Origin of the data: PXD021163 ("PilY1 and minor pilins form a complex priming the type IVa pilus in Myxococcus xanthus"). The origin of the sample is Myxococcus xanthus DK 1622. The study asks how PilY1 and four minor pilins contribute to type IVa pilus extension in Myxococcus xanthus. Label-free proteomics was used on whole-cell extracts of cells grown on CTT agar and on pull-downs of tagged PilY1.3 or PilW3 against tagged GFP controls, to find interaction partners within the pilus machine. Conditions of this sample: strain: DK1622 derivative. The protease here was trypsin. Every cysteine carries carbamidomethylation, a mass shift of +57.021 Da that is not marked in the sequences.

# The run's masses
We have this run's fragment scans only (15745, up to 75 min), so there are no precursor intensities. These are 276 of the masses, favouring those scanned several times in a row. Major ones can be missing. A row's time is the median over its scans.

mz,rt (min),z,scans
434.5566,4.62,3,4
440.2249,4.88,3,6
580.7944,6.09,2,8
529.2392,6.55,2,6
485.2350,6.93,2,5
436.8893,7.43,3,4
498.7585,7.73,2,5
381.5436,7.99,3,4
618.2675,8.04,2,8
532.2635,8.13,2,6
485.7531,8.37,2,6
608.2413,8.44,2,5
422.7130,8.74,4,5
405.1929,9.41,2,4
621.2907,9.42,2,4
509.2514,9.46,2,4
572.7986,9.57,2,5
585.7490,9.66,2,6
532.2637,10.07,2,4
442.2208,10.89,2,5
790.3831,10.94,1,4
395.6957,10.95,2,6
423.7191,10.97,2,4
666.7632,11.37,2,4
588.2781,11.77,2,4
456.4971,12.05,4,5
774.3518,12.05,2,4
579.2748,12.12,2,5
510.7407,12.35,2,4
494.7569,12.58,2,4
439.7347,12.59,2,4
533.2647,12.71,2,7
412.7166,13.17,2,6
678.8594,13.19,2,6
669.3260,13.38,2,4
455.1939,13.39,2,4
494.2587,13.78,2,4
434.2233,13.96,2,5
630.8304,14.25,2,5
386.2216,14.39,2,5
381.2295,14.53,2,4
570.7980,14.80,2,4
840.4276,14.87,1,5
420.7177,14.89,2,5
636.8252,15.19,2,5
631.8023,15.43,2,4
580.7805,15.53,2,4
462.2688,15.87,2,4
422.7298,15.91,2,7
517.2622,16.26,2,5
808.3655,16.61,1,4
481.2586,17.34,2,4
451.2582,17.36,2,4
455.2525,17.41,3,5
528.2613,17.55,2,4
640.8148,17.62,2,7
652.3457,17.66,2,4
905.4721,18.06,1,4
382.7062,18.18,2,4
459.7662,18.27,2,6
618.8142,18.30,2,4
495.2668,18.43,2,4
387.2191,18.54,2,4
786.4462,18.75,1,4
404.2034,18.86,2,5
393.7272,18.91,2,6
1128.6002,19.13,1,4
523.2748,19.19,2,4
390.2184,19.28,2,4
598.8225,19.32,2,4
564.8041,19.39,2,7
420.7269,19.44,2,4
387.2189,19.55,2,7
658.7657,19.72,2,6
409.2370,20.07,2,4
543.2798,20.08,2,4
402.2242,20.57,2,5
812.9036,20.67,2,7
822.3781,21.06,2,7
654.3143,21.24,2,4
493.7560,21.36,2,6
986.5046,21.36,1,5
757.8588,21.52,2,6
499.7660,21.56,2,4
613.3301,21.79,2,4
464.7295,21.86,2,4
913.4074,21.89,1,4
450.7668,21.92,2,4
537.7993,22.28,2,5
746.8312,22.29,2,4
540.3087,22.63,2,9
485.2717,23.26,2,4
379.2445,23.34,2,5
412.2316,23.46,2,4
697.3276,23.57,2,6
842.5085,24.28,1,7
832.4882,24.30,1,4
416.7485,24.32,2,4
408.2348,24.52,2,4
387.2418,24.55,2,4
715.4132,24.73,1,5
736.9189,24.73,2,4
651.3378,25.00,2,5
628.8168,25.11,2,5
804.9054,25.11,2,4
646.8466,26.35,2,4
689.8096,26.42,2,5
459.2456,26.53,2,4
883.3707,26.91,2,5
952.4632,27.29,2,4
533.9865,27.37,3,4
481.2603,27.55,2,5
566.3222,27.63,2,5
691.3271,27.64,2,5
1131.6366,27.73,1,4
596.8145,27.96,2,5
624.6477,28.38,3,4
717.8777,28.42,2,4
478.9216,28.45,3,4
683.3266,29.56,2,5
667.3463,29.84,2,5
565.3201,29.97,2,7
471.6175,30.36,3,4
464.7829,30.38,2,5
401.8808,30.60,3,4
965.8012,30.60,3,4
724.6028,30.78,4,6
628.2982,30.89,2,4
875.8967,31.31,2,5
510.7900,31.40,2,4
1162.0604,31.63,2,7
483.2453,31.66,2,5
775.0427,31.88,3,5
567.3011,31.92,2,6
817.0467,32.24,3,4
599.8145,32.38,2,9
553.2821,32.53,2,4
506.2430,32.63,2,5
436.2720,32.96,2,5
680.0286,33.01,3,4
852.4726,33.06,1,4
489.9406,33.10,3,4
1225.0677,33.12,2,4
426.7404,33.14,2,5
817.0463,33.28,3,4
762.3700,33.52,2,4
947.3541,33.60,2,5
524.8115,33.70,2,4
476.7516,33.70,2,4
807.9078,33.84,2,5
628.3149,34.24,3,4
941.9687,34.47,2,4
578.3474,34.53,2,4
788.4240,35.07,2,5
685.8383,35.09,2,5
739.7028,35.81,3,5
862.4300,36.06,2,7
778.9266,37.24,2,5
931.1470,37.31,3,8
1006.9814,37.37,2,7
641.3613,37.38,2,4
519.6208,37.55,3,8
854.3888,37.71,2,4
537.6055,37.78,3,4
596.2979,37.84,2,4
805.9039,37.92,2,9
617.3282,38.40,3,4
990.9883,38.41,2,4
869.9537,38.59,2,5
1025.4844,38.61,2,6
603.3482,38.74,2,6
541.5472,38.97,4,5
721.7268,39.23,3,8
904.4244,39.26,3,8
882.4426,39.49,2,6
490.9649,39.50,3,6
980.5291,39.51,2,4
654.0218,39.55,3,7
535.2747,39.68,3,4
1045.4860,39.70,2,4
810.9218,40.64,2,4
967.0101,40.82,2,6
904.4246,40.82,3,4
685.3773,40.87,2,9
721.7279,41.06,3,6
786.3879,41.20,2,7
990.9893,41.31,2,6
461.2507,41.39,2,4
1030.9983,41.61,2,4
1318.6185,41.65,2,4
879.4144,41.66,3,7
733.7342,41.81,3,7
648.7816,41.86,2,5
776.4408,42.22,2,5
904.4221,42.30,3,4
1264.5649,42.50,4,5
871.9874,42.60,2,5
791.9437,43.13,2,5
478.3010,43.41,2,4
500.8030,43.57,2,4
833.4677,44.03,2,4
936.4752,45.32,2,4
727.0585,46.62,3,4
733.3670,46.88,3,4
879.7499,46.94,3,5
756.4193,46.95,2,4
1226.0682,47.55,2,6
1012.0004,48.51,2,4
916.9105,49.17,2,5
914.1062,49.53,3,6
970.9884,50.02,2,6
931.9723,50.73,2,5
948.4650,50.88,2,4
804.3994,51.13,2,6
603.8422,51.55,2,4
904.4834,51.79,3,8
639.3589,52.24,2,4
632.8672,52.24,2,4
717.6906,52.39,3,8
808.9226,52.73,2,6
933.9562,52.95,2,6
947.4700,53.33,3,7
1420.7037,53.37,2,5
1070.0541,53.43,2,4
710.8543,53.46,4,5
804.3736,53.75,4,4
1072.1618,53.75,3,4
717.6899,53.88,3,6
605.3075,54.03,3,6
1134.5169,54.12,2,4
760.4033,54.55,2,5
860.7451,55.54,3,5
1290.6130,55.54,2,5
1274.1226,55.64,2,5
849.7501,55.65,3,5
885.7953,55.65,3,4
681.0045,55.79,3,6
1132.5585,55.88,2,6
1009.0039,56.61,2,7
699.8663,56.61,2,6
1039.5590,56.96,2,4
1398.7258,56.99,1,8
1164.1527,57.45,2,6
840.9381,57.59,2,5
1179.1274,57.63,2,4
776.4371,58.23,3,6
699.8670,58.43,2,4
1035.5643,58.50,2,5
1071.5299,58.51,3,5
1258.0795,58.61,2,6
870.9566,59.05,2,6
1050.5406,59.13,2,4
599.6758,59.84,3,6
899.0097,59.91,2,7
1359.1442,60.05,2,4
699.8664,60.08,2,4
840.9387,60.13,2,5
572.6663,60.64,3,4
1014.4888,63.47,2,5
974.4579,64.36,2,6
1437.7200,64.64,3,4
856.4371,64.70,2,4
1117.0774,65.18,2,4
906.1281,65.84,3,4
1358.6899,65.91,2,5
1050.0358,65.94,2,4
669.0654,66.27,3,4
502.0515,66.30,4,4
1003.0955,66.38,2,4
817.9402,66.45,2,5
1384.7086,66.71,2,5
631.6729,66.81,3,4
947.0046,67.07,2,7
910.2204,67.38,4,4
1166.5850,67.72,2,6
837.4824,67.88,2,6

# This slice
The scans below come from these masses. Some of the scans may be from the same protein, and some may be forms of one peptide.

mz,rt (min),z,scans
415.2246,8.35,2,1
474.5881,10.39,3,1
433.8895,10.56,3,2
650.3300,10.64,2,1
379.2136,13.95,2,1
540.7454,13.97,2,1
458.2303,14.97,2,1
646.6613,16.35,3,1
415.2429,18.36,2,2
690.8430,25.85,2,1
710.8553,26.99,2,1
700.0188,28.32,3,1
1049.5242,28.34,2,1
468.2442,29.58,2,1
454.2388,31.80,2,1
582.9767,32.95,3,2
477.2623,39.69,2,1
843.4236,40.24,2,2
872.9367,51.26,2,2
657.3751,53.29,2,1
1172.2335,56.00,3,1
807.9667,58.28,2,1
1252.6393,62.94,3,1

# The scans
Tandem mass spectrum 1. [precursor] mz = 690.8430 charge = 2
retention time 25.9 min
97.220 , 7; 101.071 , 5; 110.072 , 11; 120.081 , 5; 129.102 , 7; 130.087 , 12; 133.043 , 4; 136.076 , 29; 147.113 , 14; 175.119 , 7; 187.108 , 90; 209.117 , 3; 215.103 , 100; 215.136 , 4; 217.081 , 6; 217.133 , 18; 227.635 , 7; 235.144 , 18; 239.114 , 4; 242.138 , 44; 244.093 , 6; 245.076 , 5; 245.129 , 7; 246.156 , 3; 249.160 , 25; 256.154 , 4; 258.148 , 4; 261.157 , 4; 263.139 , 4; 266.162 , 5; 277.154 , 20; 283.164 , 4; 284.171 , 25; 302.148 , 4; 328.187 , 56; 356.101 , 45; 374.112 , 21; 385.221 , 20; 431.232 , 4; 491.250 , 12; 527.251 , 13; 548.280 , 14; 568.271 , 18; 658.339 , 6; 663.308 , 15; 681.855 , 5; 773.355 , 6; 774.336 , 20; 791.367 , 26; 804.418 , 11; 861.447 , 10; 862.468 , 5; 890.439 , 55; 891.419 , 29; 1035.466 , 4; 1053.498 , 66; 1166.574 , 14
Peaks accounted for: y1 = 147.113 | y2 = 284.171 | y3 = 385.221 | y4 = 548.280 | y5 = 663.308 | y6 = 791.367 | y7 = 890.439 | y8 = 1053.498 | y8++ = 527.251 | y9 = 1166.574 | b2 = 215.103 | b3 = 328.187 | b4 = 491.250 | y1-H2O = 129.102 | y1-NH3 = 130.087 | y2-H2O = 266.162 | y6-H2O = 773.355 | y6-NH3 = 774.336 | a2 = 187.108 | internal YV-CO = 235.144 | internal TH = 239.114 | internal QD = 244.093 | internal IY-CO = 249.160 | internal YV = 263.139 | internal IY = 277.154 | imm(Q) = 101.071 | imm(H) = 110.072 | imm(Y) = 136.076
Ranking:
#1 DVIYVQDYTHK (prob. 0.99)

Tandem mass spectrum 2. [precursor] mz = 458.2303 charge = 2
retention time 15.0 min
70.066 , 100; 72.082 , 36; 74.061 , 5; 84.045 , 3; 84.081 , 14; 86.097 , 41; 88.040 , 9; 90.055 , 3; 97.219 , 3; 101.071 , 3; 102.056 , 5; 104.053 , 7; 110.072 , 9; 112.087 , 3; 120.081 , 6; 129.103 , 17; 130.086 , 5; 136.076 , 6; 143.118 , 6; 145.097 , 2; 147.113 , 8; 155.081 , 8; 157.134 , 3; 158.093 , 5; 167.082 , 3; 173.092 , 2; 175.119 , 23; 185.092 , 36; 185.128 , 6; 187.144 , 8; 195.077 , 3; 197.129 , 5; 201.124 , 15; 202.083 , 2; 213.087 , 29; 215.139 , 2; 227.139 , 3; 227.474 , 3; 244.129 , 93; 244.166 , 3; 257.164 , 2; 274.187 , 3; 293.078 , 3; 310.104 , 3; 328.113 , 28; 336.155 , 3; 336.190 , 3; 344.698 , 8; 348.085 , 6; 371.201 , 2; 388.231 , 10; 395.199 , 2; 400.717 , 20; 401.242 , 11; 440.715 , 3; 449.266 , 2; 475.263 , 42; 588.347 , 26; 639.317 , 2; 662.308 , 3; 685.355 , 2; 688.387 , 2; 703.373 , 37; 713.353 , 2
Peaks accounted for: y1 = 175.119 | y2 = 274.187 | y3 = 388.231 | y4 = 475.263 | y5 = 588.347 | y6 = 703.373 | y7++ = 400.717 | b2 = 213.087 | b3 = 328.113 | y1-NH3 = 158.093 | y2-NH3 = 257.164 | y3-NH3 = 371.201 | b2-H2O = 195.077 | b3-H2O = 310.104 | a1 = 88.040 | a2 = 185.092 | internal LS = 201.124 | internal SN = 202.083 | imm(P) = 70.066 | imm(V) = 72.082 | imm(L/I) = 86.097 | imm(R-NH3) = 112.087
Ranking:
#1 DPDLSNVR (prob. 0.99)

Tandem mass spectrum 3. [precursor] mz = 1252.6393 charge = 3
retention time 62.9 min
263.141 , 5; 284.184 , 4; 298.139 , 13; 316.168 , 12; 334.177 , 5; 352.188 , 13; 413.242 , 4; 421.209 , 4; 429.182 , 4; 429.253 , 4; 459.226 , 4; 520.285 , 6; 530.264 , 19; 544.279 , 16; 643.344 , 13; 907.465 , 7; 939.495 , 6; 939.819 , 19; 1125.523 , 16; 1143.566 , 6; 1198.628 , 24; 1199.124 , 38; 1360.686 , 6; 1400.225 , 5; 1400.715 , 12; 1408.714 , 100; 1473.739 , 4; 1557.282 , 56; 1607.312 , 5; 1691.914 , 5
Peaks accounted for: y4 = 520.285 | y9 = 1125.523 | y21++ = 1198.628 | y25++ = 1408.714 | y28++ = 1557.282 | b3 = 316.168 | b4 = 429.253 | b5 = 544.279 | b6 = 643.344 | b13 = 1360.686 | y25-NH3++ = 1400.225 | internal PAE = 298.139 | internal EPPP = 421.209 | y21++ isotope = 1199.124 | y25-NH3++ isotope = 1400.715
Ranking:
#1 MLALDVPAEPPPEPPNPLAVRPLTDAQNYEPFTR (prob. 0.90)

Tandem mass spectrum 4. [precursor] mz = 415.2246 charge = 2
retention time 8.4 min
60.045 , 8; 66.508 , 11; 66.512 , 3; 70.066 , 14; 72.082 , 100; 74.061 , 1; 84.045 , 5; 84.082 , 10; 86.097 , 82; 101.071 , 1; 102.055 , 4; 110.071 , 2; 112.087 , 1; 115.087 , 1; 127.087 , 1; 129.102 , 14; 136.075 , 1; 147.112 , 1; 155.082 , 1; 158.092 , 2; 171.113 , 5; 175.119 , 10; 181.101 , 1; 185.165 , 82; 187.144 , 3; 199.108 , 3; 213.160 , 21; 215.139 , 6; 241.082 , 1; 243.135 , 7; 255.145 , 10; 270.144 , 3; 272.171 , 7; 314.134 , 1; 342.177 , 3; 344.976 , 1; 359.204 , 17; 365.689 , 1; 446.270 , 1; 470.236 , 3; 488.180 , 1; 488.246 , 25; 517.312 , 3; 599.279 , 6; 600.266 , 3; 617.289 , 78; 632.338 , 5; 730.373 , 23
Peaks accounted for: y1 = 175.119 | y2 = 272.171 | y3 = 359.204 | y4 = 488.246 | y5 = 617.289 | y6 = 730.373 | y6++ = 365.689 | b2 = 213.160 | y1-NH3 = 158.092 | y2-NH3 = 255.145 | y3-NH3 = 342.177 | y4-H2O = 470.236 | y5-H2O = 599.279 | y5-NH3 = 600.266 | a2 = 185.165 | internal LE-CO = 215.139 | internal LE = 243.135 | internal ESP = 314.134 | imm(S) = 60.045 | imm(P) = 70.066 | imm(V) = 72.082 | imm(E-H2O) = 84.045 | imm(L/I) = 86.097 | imm(E) = 102.055 | imm(R-NH3) = 112.087
Ranking:
#1 VLEESPR (prob. 0.99)

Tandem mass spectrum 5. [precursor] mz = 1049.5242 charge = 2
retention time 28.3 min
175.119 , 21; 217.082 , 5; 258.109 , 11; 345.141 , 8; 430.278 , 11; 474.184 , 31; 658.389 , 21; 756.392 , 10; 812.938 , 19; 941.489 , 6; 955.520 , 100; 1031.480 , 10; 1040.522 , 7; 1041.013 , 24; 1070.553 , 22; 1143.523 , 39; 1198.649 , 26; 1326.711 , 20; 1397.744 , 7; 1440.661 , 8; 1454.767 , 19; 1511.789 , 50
Peaks accounted for: y1 = 175.119 | y4 = 430.278 | y6 = 658.389 | y9 = 955.520 | y10 = 1070.553 | y11 = 1198.649 | y12 = 1326.711 | y13 = 1397.744 | y14 = 1454.767 | y15 = 1511.789 | y15++ = 756.392 | y16++ = 812.938 | y18++ = 941.489 | b2 = 217.082 | b3 = 345.141 | b4 = 474.184 | b11 = 1143.523 | b14 = 1440.661 | precursor-H2O++ = 1040.522 | precursor-NH3++ = 1041.013 | internal EQ = 258.109
Ranking:
#1 SEQELGGAQKDPAEVEALAR (prob. 0.99)

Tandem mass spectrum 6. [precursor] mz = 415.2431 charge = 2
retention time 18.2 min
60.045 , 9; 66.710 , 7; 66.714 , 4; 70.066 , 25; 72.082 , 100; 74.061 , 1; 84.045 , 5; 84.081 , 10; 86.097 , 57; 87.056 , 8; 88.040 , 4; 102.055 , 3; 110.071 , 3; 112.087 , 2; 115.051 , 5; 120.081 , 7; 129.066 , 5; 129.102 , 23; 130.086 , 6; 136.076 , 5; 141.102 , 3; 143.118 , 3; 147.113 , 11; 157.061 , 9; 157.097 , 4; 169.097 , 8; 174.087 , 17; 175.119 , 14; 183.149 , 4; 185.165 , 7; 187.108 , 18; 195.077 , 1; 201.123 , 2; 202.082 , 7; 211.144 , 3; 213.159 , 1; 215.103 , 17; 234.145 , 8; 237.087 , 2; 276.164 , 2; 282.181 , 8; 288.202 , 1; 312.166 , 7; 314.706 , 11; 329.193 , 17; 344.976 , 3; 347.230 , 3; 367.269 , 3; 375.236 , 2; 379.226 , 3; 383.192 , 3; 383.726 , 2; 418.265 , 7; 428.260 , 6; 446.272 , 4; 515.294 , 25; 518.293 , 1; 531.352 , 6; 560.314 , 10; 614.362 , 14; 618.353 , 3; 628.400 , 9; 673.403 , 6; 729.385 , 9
Peaks accounted for: y1 = 147.113 | y2 = 234.145 | y3 = 347.230 | y4 = 418.265 | y5 = 531.352 | y6 = 628.400 | y6++ = 314.706 | b2 = 202.082 | y1-H2O = 129.102 | y1-NH3 = 130.086 | y4-NH3++ = 201.123 | a1 = 87.056 | a2 = 174.087 | internal PLA = 282.181 | imm(S) = 60.045 | imm(P) = 70.066 | imm(K-NH3) = 84.081 | imm(L/I) = 86.097
Ranking:
#1 NSPLAISK (prob. 0.99)

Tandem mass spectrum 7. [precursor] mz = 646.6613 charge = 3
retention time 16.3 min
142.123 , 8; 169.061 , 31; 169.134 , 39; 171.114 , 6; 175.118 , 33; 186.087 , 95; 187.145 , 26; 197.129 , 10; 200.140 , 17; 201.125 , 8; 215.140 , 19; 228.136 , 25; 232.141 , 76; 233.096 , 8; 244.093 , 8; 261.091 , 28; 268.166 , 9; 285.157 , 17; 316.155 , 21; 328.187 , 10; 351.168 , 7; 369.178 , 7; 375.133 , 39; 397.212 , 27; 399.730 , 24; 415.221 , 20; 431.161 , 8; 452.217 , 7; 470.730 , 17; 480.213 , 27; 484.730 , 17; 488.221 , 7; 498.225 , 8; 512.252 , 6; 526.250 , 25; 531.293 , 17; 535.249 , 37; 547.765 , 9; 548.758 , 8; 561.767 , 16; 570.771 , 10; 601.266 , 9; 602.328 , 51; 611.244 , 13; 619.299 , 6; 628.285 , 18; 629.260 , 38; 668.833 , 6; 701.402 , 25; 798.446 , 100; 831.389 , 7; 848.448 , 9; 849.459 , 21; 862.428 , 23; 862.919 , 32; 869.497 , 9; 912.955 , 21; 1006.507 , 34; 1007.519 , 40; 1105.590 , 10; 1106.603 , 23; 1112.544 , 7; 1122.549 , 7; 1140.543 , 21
Peaks accounted for: y1 = 175.118 | y2 = 232.141 | y5 = 531.293 | y6 = 602.328 | y7 = 701.402 | y8 = 798.446 | y8++ = 399.730 | y9 = 869.497 | y16++ = 862.428 | y17++ = 912.955 | b2 = 215.140 | b7 = 831.389 | b8++ = 484.730 | b9++ = 535.249 | b10 = 1140.543 | b10++ = 570.771 | b11++ = 619.299 | b12++ = 668.833 | b2-H2O = 197.129 | b9-H2O++ = 526.250 | b10-H2O++ = 561.767 | a2 = 187.145 | a10 = 1112.544 | internal VA = 171.114 | internal ADG = 244.093 | internal APV = 268.166
Ranking:
#1 LTSEERDHTAPVALADGR (prob. 0.99)

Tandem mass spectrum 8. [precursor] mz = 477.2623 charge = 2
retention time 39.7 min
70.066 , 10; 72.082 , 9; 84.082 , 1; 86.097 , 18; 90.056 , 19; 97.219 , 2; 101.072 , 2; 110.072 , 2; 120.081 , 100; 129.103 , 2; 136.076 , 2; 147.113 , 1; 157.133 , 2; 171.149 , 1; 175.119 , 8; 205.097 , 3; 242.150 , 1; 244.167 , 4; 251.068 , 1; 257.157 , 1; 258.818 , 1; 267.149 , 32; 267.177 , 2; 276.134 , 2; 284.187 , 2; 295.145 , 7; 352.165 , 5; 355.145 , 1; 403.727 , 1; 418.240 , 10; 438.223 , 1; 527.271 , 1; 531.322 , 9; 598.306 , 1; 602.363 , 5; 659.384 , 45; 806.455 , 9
Peaks accounted for: y1 = 175.119 | y4 = 418.240 | y5 = 531.322 | y6 = 602.363 | y7 = 659.384 | y8 = 806.455 | y8++ = 403.727 | b2 = 295.145 | b3 = 352.165 | y2-NH3 = 257.157 | a2 = 267.149 | internal FG = 205.097 | internal GAL = 242.150 | internal FGA = 276.134 | imm(V) = 72.082 | imm(L/I) = 86.097 | imm(F) = 120.081
Ranking:
#1 FFGALGSVR (prob. 0.99)

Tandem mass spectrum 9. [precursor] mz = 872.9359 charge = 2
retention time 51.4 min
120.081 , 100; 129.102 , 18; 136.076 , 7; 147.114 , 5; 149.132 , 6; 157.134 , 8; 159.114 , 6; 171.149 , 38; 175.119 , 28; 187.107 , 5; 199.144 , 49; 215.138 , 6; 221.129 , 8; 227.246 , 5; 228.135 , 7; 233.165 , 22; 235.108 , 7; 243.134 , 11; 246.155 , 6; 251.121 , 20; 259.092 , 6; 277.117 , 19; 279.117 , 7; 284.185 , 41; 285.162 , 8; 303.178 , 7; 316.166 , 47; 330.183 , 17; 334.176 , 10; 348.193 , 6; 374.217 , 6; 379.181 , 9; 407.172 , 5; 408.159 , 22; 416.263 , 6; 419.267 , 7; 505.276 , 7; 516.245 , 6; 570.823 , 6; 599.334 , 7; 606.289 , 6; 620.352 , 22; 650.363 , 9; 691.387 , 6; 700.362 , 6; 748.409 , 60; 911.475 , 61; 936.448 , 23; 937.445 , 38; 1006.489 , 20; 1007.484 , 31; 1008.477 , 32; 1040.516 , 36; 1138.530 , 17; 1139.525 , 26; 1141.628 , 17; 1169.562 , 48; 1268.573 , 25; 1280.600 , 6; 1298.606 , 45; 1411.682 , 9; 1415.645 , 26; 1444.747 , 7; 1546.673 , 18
Peaks accounted for: y1 = 175.119 | y2 = 303.178 | y3 = 416.263 | y5 = 620.352 | y6 = 691.387 | y7 = 748.409 | y8 = 911.475 | y9 = 1040.516 | y10 = 1169.562 | y11 = 1298.606 | y12 = 1411.682 | b2 = 187.107 | b3 = 334.176 | y11-H2O = 1280.600 | b3-H2O = 316.166 | a2 = 159.114 | internal LE-CO = 215.138 | internal SF = 235.108 | internal LE = 243.134 | internal EE = 259.092 | internal SFL-H2O = 330.183 | internal SFL = 348.193 | imm(F) = 120.081 | imm(Y) = 136.076
Ranking:
#1 VSFLEEEYGAGFIQR (prob. 0.90)

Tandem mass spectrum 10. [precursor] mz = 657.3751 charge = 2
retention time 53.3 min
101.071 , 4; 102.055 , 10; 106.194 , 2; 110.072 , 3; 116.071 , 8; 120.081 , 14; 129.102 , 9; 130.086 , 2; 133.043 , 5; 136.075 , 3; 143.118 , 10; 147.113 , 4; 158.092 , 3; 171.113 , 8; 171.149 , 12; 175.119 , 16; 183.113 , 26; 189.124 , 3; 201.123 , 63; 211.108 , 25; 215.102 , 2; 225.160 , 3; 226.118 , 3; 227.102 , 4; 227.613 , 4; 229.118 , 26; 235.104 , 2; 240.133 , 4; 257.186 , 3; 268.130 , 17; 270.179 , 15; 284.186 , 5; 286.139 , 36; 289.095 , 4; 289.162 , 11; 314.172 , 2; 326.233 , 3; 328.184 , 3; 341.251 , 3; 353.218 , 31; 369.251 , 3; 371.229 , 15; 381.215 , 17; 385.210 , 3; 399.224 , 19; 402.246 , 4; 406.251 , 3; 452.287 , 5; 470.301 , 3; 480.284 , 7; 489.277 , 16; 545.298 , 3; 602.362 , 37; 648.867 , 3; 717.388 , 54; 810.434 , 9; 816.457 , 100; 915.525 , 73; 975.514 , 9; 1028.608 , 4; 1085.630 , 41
Peaks accounted for: y1 = 175.119 | y3 = 289.162 | y4 = 402.246 | y5 = 489.277 | y6 = 602.362 | y7 = 717.388 | y8 = 816.457 | y9 = 915.525 | y10 = 1028.608 | y11 = 1085.630 | b2 = 229.118 | b3 = 286.139 | b4 = 399.224 | y1-NH3 = 158.092 | b2-H2O = 211.108 | b3-H2O = 268.130 | b4-H2O = 381.215 | b5-H2O = 480.284 | a1 = 102.055 | a2 = 201.123 | a4 = 371.229 | precursor-NH3++ = 648.867 | internal GL-CO = 143.118 | internal GL = 171.113 | internal VD = 215.102 | internal VGL = 270.179 | internal VVD = 314.172 | internal VDL = 328.184 | internal VGLV = 369.251
Ranking:
#1 EVGLVVDLSLGGR (prob. 0.99)

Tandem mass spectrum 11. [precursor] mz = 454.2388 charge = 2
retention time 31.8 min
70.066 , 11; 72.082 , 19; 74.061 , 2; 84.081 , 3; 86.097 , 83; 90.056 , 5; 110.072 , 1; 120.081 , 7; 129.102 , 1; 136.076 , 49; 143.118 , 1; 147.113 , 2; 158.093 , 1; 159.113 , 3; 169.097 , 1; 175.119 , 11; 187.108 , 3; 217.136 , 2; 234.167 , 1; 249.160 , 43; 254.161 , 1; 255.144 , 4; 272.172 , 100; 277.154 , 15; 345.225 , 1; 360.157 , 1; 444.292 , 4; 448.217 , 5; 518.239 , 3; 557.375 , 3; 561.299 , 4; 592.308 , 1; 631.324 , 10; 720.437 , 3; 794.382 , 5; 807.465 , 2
Peaks accounted for: y1 = 175.119 | y2 = 272.172 | y4 = 518.239 | y5 = 631.324 | y6 = 794.382 | b2 = 277.154 | y1-NH3 = 158.093 | y2-H2O = 254.161 | y2-NH3 = 255.144 | a2 = 249.160 | internal IMD = 360.157 | imm(P) = 70.066 | imm(L/I) = 86.097 | imm(Y) = 136.076
Ranking:
#1 LYIMDPR (prob. 0.99)
Probably mixed in: VSYLVAVR [z=2] - b2 = 187.108 | y3 = 345.225 | y4 = 444.292 | y5 = 557.375 | y6 = 720.437

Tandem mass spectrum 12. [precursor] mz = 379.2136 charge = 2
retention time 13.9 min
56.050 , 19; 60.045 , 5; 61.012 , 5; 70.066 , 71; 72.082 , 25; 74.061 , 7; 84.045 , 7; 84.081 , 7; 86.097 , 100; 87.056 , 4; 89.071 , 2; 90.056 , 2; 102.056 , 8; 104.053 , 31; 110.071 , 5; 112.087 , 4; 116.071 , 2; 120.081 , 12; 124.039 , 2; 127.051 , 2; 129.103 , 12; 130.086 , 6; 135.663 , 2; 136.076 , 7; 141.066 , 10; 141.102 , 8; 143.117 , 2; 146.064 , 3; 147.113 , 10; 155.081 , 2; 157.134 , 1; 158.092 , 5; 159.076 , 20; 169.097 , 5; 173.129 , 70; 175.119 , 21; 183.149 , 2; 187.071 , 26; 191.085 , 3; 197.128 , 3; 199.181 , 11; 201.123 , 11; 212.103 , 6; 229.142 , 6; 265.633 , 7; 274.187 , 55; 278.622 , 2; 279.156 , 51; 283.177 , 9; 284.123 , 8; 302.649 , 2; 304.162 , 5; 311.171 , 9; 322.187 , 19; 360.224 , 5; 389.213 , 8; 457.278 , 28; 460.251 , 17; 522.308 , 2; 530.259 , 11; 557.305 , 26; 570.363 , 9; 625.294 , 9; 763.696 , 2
Peaks accounted for: y1 = 175.119 | y2 = 274.187 | y3 = 389.213 | y4 = 460.251 | y5 = 557.305 | y5++ = 279.156 | b2 = 201.123 | y1-NH3 = 158.092 | a1 = 60.045 | a2 = 173.129 | internal PA-CO = 141.102 | internal AD-CO = 159.076 | internal PA = 169.097 | internal AD = 187.071 | internal PAD = 284.123 | imm(P) = 70.066 | imm(V) = 72.082 | imm(L/I) = 86.097 | imm(R-NH3) = 112.087
Ranking:
#1 SLPADVR (prob. 0.95)

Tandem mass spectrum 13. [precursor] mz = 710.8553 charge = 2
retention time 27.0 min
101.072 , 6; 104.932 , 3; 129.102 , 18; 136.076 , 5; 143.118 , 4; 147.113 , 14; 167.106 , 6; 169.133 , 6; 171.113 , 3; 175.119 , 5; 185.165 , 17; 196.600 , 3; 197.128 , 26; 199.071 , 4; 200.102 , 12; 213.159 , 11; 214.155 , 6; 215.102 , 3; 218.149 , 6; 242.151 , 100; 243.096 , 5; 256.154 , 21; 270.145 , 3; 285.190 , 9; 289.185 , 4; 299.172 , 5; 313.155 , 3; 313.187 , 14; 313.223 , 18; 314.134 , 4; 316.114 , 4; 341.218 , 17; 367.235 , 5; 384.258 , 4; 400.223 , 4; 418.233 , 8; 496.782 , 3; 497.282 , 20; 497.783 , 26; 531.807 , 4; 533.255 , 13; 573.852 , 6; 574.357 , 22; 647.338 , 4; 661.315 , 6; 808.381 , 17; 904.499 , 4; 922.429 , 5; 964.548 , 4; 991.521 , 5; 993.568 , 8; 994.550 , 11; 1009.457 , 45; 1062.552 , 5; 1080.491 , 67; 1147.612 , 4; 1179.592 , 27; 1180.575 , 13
Peaks accounted for: y1 = 147.113 | y2 = 218.149 | y3 = 289.185 | y4 = 418.233 | y5 = 533.255 | y6 = 661.315 | y7 = 808.381 | y8 = 922.429 | y9 = 1009.457 | y10 = 1080.491 | b3 = 242.151 | b4 = 341.218 | y1-H2O = 129.102 | y4-H2O = 400.223 | a2 = 101.072 | a3 = 214.155 | a4 = 313.223 | internal VA-CO = 143.118 | internal VA = 171.113 | internal LV-CO = 185.165 | internal LV = 213.159 | internal DEA = 316.114
Ranking:
#1 GALVASNFQDEAAK (prob. 0.99)

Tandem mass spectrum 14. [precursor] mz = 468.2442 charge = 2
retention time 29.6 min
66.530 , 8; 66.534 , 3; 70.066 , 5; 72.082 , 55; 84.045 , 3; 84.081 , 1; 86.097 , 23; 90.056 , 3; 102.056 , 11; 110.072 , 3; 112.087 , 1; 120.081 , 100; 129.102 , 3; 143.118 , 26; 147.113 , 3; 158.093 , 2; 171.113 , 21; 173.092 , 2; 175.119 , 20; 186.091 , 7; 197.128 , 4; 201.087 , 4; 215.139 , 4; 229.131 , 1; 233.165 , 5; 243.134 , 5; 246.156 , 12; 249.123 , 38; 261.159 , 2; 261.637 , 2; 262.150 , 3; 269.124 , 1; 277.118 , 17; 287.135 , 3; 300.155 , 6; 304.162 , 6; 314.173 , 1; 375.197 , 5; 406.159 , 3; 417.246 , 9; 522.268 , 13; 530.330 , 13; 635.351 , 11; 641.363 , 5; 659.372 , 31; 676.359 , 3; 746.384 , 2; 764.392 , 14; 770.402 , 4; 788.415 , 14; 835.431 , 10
Peaks accounted for: y1 = 175.119 | y2 = 304.162 | y3 = 417.246 | y4 = 530.330 | y5 = 659.372 | y6 = 788.415 | b2 = 277.118 | b3 = 406.159 | y1-NH3 = 158.093 | y2-NH3 = 287.135 | y5-H2O = 641.363 | y6-H2O = 770.402 | a2 = 249.123 | internal EL-CO = 215.139 | internal EL = 243.134 | imm(E-H2O) = 84.045 | imm(L/I) = 86.097 | imm(E) = 102.056 | imm(R-NH3) = 112.087 | imm(F) = 120.081
Ranking:
#1 FEELLER (prob. 0.99)
Probably mixed in: VAELFEAR [z=2] - b2 = 171.113 | y2 = 246.156 | b3 = 300.155 | y3 = 375.197 | y4 = 522.268 | y5 = 635.351 | y6 = 764.392 | y7 = 835.431

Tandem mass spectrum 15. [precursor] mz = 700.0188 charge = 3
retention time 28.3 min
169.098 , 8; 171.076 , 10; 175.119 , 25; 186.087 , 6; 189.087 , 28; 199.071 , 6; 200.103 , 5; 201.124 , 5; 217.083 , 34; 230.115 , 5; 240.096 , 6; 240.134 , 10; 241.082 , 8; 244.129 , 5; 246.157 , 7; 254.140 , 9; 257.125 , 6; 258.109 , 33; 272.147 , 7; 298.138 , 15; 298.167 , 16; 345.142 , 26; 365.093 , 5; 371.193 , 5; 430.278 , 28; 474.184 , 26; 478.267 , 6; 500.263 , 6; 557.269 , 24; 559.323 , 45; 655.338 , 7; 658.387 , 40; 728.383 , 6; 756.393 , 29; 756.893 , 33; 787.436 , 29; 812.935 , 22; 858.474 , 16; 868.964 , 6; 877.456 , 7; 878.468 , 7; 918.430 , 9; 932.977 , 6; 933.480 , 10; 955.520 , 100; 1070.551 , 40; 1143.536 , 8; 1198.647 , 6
The same neutral mass as scan 5, in a different charge state and at about the same time. Recurring here: that scan's y1, y4, y6, y9, y10, y11, y15++ and y16++.
Peaks accounted for: y1 = 175.119 | y2 = 246.157 | y4 = 430.278 | y5 = 559.323 | y6 = 658.387 | y7 = 787.436 | y8 = 858.474 | y9 = 955.520 | y9++ = 478.267 | y10 = 1070.551 | y11 = 1198.647 | y15++ = 756.393 | y16++ = 812.935 | y17++ = 877.456 | b2 = 217.083 | b3 = 345.142 | b4 = 474.184 | b11 = 1143.536 | y12-NH3++ = 655.338 | y18-NH3++ = 932.977 | b2-H2O = 199.071 | b18-NH3++ = 918.430 | a2 = 189.087 | internal PA = 169.098 | internal GGA = 186.087 | internal AQ = 200.103 | internal EQ-CO = 230.115 | internal EQ-H2O = 240.096 | internal KD = 244.129 | internal GAQ = 257.125 | internal EQ = 258.109 | internal PAE = 298.138 | internal QEL = 371.193 | y15++ isotope = 756.893 | y18-NH3++ isotope = 933.480
Ranking:
#1 SEQELGGAQKDPAEVEALAR (prob. 0.99)

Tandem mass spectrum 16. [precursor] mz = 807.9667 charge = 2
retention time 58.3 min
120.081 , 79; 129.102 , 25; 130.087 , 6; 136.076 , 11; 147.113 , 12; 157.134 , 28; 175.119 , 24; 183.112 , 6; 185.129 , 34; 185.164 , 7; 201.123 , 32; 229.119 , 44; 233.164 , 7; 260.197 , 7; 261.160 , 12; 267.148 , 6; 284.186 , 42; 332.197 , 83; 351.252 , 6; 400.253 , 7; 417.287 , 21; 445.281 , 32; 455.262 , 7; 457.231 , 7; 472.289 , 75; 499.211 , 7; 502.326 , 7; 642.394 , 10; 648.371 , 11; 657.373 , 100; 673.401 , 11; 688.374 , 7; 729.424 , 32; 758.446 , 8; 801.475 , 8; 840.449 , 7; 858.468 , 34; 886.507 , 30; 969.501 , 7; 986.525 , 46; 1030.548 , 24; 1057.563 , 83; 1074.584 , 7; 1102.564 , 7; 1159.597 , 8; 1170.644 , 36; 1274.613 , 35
Peaks accounted for: y1 = 175.119 | y4 = 472.289 | y6 = 642.394 | y7 = 729.424 | y8 = 858.468 | y9 = 986.525 | y10 = 1057.563 | y11 = 1170.644 | b2 = 185.129 | b3 = 332.197 | b4 = 445.281 | b8 = 886.507 | b10 = 1030.548 | y4-NH3 = 455.262 | y8-H2O = 840.449 | y9-NH3 = 969.501 | a2 = 157.134 | a4 = 417.287 | internal VT-H2O = 183.112 | internal VT = 201.123 | internal LF-CO = 233.164 | internal LF = 261.160 | imm(F) = 120.081
Ranking:
#1 ALFLLAQESGLPVTR (prob. 0.99)

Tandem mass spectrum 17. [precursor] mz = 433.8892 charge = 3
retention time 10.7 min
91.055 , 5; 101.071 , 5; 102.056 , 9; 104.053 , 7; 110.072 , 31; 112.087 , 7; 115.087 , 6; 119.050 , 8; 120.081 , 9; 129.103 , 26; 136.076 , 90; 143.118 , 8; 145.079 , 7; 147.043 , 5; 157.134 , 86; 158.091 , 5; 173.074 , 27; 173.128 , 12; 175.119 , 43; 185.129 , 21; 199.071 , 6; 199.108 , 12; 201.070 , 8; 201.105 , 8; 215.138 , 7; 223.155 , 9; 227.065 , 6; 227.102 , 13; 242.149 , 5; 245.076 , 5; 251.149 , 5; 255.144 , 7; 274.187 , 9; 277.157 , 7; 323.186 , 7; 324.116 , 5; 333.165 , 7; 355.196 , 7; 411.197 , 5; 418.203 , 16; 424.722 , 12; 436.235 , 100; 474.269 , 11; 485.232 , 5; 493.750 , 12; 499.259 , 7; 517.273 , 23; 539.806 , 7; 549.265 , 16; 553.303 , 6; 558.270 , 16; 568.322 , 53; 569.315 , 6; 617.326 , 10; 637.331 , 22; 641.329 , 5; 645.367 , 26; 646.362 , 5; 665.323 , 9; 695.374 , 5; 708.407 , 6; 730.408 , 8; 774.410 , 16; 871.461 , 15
Peaks accounted for: y1 = 175.119 | y3 = 418.203 | y4 = 517.273 | y5 = 645.367 | y5++ = 323.186 | y6 = 774.410 | y7 = 871.461 | y7++ = 436.235 | y8++ = 493.750 | y9++ = 558.270 | b2 = 185.129 | y1-NH3 = 158.091 | y4-H2O = 499.259 | y8-NH3++ = 485.232 | y9-H2O++ = 549.265 | a2 = 157.134 | internal PE-CO = 199.108 | internal ED-H2O = 227.065 | internal PE = 227.102 | internal ED = 245.076 | internal PEK = 355.196 | imm(E) = 102.056 | imm(R-NH3) = 112.087
Ranking:
#1 ALEDPEKVNER (prob. 0.99)

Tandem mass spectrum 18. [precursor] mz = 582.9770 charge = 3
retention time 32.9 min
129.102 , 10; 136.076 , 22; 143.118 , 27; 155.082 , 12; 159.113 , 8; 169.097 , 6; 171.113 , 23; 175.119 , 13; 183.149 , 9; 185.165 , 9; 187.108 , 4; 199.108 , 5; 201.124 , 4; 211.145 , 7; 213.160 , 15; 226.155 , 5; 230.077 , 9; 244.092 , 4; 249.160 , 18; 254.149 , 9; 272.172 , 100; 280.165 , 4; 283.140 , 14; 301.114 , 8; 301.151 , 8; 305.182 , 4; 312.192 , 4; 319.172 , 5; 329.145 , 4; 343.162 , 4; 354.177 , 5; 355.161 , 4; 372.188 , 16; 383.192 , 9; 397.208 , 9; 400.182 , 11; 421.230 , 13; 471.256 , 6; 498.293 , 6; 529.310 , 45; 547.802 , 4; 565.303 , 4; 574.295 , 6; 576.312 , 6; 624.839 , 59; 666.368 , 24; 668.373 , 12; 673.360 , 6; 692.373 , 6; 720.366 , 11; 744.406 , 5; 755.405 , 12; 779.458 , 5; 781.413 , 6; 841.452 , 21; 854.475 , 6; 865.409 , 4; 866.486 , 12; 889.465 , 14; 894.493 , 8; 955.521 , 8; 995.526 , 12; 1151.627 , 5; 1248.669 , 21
Peaks accounted for: y1 = 175.119 | y3 = 319.172 | y5 = 529.310 | y6 = 666.368 | y7 = 779.458 | y8 = 866.486 | y9 = 995.526 | y10++ = 547.802 | y11 = 1151.627 | y11++ = 576.312 | y12 = 1248.669 | y12++ = 624.839 | b2 = 171.113 | b4 = 343.162 | b5 = 400.182 | a2 = 143.118 | a5 = 372.188 | internal GDG = 230.077 | internal AGD = 244.092 | internal GVP = 254.149 | internal AGDG = 301.114 | internal GDGV = 329.145 | internal PGVE = 383.192
Ranking:
#1 VAGDGVPGVESLHPISGR (prob. 0.99)

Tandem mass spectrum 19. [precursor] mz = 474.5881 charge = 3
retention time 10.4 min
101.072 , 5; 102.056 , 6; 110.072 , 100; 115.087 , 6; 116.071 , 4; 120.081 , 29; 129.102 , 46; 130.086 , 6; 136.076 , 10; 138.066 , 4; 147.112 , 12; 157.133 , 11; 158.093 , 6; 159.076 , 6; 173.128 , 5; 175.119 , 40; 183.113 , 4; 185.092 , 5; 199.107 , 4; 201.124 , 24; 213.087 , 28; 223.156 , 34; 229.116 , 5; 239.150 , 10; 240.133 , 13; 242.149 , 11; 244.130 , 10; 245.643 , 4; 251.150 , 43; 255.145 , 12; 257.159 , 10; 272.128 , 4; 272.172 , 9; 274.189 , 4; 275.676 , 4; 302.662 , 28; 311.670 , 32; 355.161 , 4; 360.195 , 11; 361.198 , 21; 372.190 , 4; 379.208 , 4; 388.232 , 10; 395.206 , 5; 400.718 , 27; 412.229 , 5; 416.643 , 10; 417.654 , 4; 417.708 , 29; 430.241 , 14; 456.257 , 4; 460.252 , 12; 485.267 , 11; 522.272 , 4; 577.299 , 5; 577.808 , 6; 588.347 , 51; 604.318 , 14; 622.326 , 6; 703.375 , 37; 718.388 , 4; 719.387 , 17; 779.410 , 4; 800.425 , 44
Against scan 2, this peptide measures about 506.30 Da heavier. Shared peaks include scan 2's y1, y2, y3, y5, y6 and y7++. Moved by the same mass: scan 2's b2 to 719.387 (b6 here).
Peaks accounted for: y1 = 175.119 | y2 = 274.189 | y3 = 388.232 | y5 = 588.347 | y6 = 703.375 | y7 = 800.425 | y7++ = 400.718 | y9++ = 522.272 | b2 = 251.150 | b3 = 379.208 | b5 = 622.326 | b5++ = 311.670 | b6 = 719.387 | b6++ = 360.195 | b7++ = 417.708 | y1-NH3 = 158.093 | y2-NH3 = 257.159 | y10-H2O++ = 577.299 | b3-H2O = 361.198 | b4-NH3++ = 245.643 | b5-H2O = 604.318 | b5-H2O++ = 302.662 | a2 = 223.156 | internal LS-CO = 173.128 | internal LS-H2O = 183.113 | internal DP-CO = 185.092 | internal LS = 201.124 | internal DP = 213.087 | internal DL = 229.116 | internal LQ = 242.149 | internal KD = 244.130 | internal QKD = 372.190 | imm(Q) = 101.072 | imm(H) = 110.072
Ranking:
#1 HLQKDPDLSNVR (prob. 0.99)

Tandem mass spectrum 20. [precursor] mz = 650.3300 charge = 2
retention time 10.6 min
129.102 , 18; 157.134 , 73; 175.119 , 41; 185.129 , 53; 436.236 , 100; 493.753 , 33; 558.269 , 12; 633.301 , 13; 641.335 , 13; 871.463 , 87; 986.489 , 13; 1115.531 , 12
The same neutral mass as scan 17, at another charge and at about the same time. Recurring here: scan 17's b2, y1, y7, y7++, y8++ and y9++.
Peaks accounted for: y1 = 175.119 | y7 = 871.463 | y7++ = 436.236 | y8 = 986.489 | y8++ = 493.753 | y9 = 1115.531 | y9++ = 558.269 | b2 = 185.129 | a2 = 157.134
Ranking:
#1 ALEDPEKVNER (prob. 0.90)

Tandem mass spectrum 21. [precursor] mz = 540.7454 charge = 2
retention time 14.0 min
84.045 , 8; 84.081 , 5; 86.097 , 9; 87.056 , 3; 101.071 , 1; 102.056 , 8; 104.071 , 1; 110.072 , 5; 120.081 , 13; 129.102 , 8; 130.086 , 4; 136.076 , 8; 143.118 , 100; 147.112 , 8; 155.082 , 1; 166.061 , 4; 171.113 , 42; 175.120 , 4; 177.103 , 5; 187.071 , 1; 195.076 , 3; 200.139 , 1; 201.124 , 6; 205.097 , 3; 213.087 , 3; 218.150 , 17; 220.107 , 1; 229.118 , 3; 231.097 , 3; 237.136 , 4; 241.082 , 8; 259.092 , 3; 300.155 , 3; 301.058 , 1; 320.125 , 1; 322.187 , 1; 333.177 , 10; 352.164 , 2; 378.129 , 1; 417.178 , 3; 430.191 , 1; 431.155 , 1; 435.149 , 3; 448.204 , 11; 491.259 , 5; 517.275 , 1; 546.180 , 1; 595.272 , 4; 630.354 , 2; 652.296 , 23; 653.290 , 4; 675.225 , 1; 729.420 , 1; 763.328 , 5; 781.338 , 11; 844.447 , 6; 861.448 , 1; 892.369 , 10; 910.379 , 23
Peaks accounted for: y1 = 147.112 | y2 = 218.150 | y3 = 333.177 | y4 = 448.204 | y5 = 595.272 | y6 = 652.296 | y7 = 781.338 | y8 = 910.379 | b2 = 171.113 | b3 = 300.155 | y1-H2O = 129.102 | y1-NH3 = 130.086 | y2-H2O = 200.139 | y2-NH3 = 201.124 | y4-H2O = 430.191 | y7-H2O = 763.328 | y8-H2O = 892.369 | a2 = 143.118 | internal GF-CO = 177.103 | internal EG = 187.071 | internal GF = 205.097 | internal VE = 229.118 | internal EE-CO = 231.097 | internal EE-H2O = 241.082 | internal EE = 259.092 | internal GFD = 320.125 | internal FDD = 378.129 | internal GFDD = 435.149 | imm(E-H2O) = 84.045 | imm(K-NH3) = 84.081 | imm(E) = 102.056 | imm(F) = 120.081
Ranking:
#1 AVEEGFDDAK (prob. 0.99)

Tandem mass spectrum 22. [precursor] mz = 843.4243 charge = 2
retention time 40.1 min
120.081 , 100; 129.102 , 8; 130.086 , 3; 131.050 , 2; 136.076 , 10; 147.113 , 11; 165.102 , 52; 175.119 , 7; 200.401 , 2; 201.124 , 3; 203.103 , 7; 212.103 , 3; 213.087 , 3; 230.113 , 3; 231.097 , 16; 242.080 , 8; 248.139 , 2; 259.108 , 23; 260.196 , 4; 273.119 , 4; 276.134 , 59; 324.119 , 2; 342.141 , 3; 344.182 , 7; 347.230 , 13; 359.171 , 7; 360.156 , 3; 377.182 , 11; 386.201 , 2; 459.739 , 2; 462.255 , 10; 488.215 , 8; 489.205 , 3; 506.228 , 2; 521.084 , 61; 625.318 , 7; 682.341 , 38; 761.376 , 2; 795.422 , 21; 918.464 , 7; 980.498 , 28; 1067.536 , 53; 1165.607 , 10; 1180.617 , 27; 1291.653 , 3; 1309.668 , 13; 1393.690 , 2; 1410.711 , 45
Peaks accounted for: y1 = 147.113 | y2 = 260.196 | y3 = 347.230 | y4 = 462.255 | y5 = 625.318 | y6 = 682.341 | y7 = 795.422 | y9 = 980.498 | y10 = 1067.536 | y11 = 1180.617 | y12 = 1309.668 | y13 = 1410.711 | b2 = 276.134 | b3 = 377.182 | b4 = 506.228 | y1-H2O = 129.102 | y1-NH3 = 130.086 | y12-H2O = 1291.653 | y13-NH3 = 1393.690 | y14-NH3++ = 761.376 | b2-NH3 = 259.108 | b3-H2O = 359.171 | b3-NH3 = 360.156 | b4-H2O = 488.215 | b4-NH3 = 489.205 | a2 = 248.139 | internal LS = 201.124 | internal TE-CO = 203.103 | internal QT-H2O = 212.103 | internal TE-H2O = 213.087 | internal QT = 230.113 | internal TE = 231.097 | internal SGQ = 273.119 | internal TEL = 344.182 | internal LSGQ = 386.201 | imm(F) = 120.081 | imm(Y) = 136.076
Ranking:
#1 FQTELSGQIGYDSLK (prob. 0.99)

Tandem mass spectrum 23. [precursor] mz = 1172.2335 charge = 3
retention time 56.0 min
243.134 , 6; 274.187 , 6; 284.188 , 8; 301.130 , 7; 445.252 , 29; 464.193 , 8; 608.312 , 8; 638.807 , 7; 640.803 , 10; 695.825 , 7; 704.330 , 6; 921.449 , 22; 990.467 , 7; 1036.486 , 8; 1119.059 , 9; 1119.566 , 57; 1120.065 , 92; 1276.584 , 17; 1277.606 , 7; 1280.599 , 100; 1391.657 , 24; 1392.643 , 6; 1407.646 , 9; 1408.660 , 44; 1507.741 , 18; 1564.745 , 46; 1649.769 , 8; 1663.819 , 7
Peaks accounted for: y2 = 274.187 | y4 = 445.252 | y5 = 608.312 | y8 = 921.449 | y9 = 1036.486 | y11 = 1280.599 | y11++ = 640.803 | y12 = 1408.660 | y13 = 1507.741 | y14 = 1564.745 | y15 = 1663.819 | y20++ = 1120.065 | b2 = 301.130 | b3 = 464.193 | b9 = 990.467 | b13 = 1276.584 | b13++ = 638.807 | b14 = 1407.646 | b14++ = 704.330 | b16 = 1649.769 | y12-NH3 = 1391.657 | y12-H2O++ = 695.825 | internal LE = 243.134
Ranking:
#1 YHYATGPLSGSAAMLETTVGVQPFDNQAYGNVR (prob. 0.99)

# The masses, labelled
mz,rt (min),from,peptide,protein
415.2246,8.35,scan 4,VLEESPR,TolB protein protein (Q1D9N1)
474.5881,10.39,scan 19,HLQKDPDLSNVR,Uncharacterized protein (Q1D1C2)
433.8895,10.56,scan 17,ALEDPEKVNER,Uncharacterized protein (Q1D1C2)
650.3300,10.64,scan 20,ALEDPEKVNER,Uncharacterized protein (Q1D1C2)
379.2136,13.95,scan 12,SLPADVR,crt
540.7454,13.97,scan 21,AVEEGFDDAK,Uncharacterized protein (Q1D1C2)
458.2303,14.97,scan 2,DPDLSNVR,Uncharacterized protein (Q1D1C2)
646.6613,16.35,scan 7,LTSEERDHTAPVALADGR,TolB protein protein (Q1D9N1)
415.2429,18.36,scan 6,NSPLAISK,crt
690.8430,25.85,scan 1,DVIYVQDYTHK,TolB protein protein (Q1D9N1)
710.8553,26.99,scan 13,GALVASNFQDEAAK,Uncharacterized protein (Q1D1C2)
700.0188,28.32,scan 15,SEQELGGAQKDPAEVEALAR,"ABC transporter, permease protein (Q1D9M4)"
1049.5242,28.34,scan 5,SEQELGGAQKDPAEVEALAR,"ABC transporter, permease protein (Q1D9M4)"
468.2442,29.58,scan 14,FEELLER,TolB protein protein (Q1D9N1)
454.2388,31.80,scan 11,LYIMDPR,TolB protein protein (Q1D9N1)
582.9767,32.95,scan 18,VAGDGVPGVESLHPISGR,TolB protein protein (Q1D9N1)
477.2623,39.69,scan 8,FFGALGSVR,TolB protein protein (Q1D9N1)
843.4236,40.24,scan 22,FQTELSGQIGYDSLK,TolB protein protein (Q1D9N1)
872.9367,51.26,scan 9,VSFLEEEYGAGFIQR,TolB protein protein (Q1D9N1)
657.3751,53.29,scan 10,EVGLVVDLSLGGR,TolB protein protein (Q1D9N1)
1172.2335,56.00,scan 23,YHYATGPLSGSAAMLETTVGVQPFDNQAYGNVR,TolB protein protein (Q1D9N1)
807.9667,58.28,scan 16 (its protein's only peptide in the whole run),ALFLLAQESGLPVTR,DUF4350 domain-containing protein (Q1D9H7) (rests on one peptide)
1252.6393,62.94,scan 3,MLALDVPAEPPPEPPNPLAVRPLTDAQNYEPFTR,TolB protein protein (Q1D9N1)

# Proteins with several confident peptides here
- Scans 1, 3, 4, 7, 8, 9, 10, 11, 14, 18, 22 and 23: 12 peptides of TolB protein protein (MXAN_2422, Q1D9N1). These scans cover residues 413-434, 447-453, 524-530, 538-555, 574-584, 606-618, 717-734, 797-830, 927-935 and 990-1037 of its 1225 residues.
- Scans 2, 13, 17, 19, 20 and 21: 5 peptides of Uncharacterized protein (MXAN_5404, Q1D1C2). These scans cover residues 179-200, 243-256 and 360-370 of its 398 residues.
- Scans 6 and 12: 2 peptides of 3-hydroxybutyryl-CoA dehydratase (crt, Q1D5U2). These scans cover residues 42-48 and 200-207 of its 258 residues.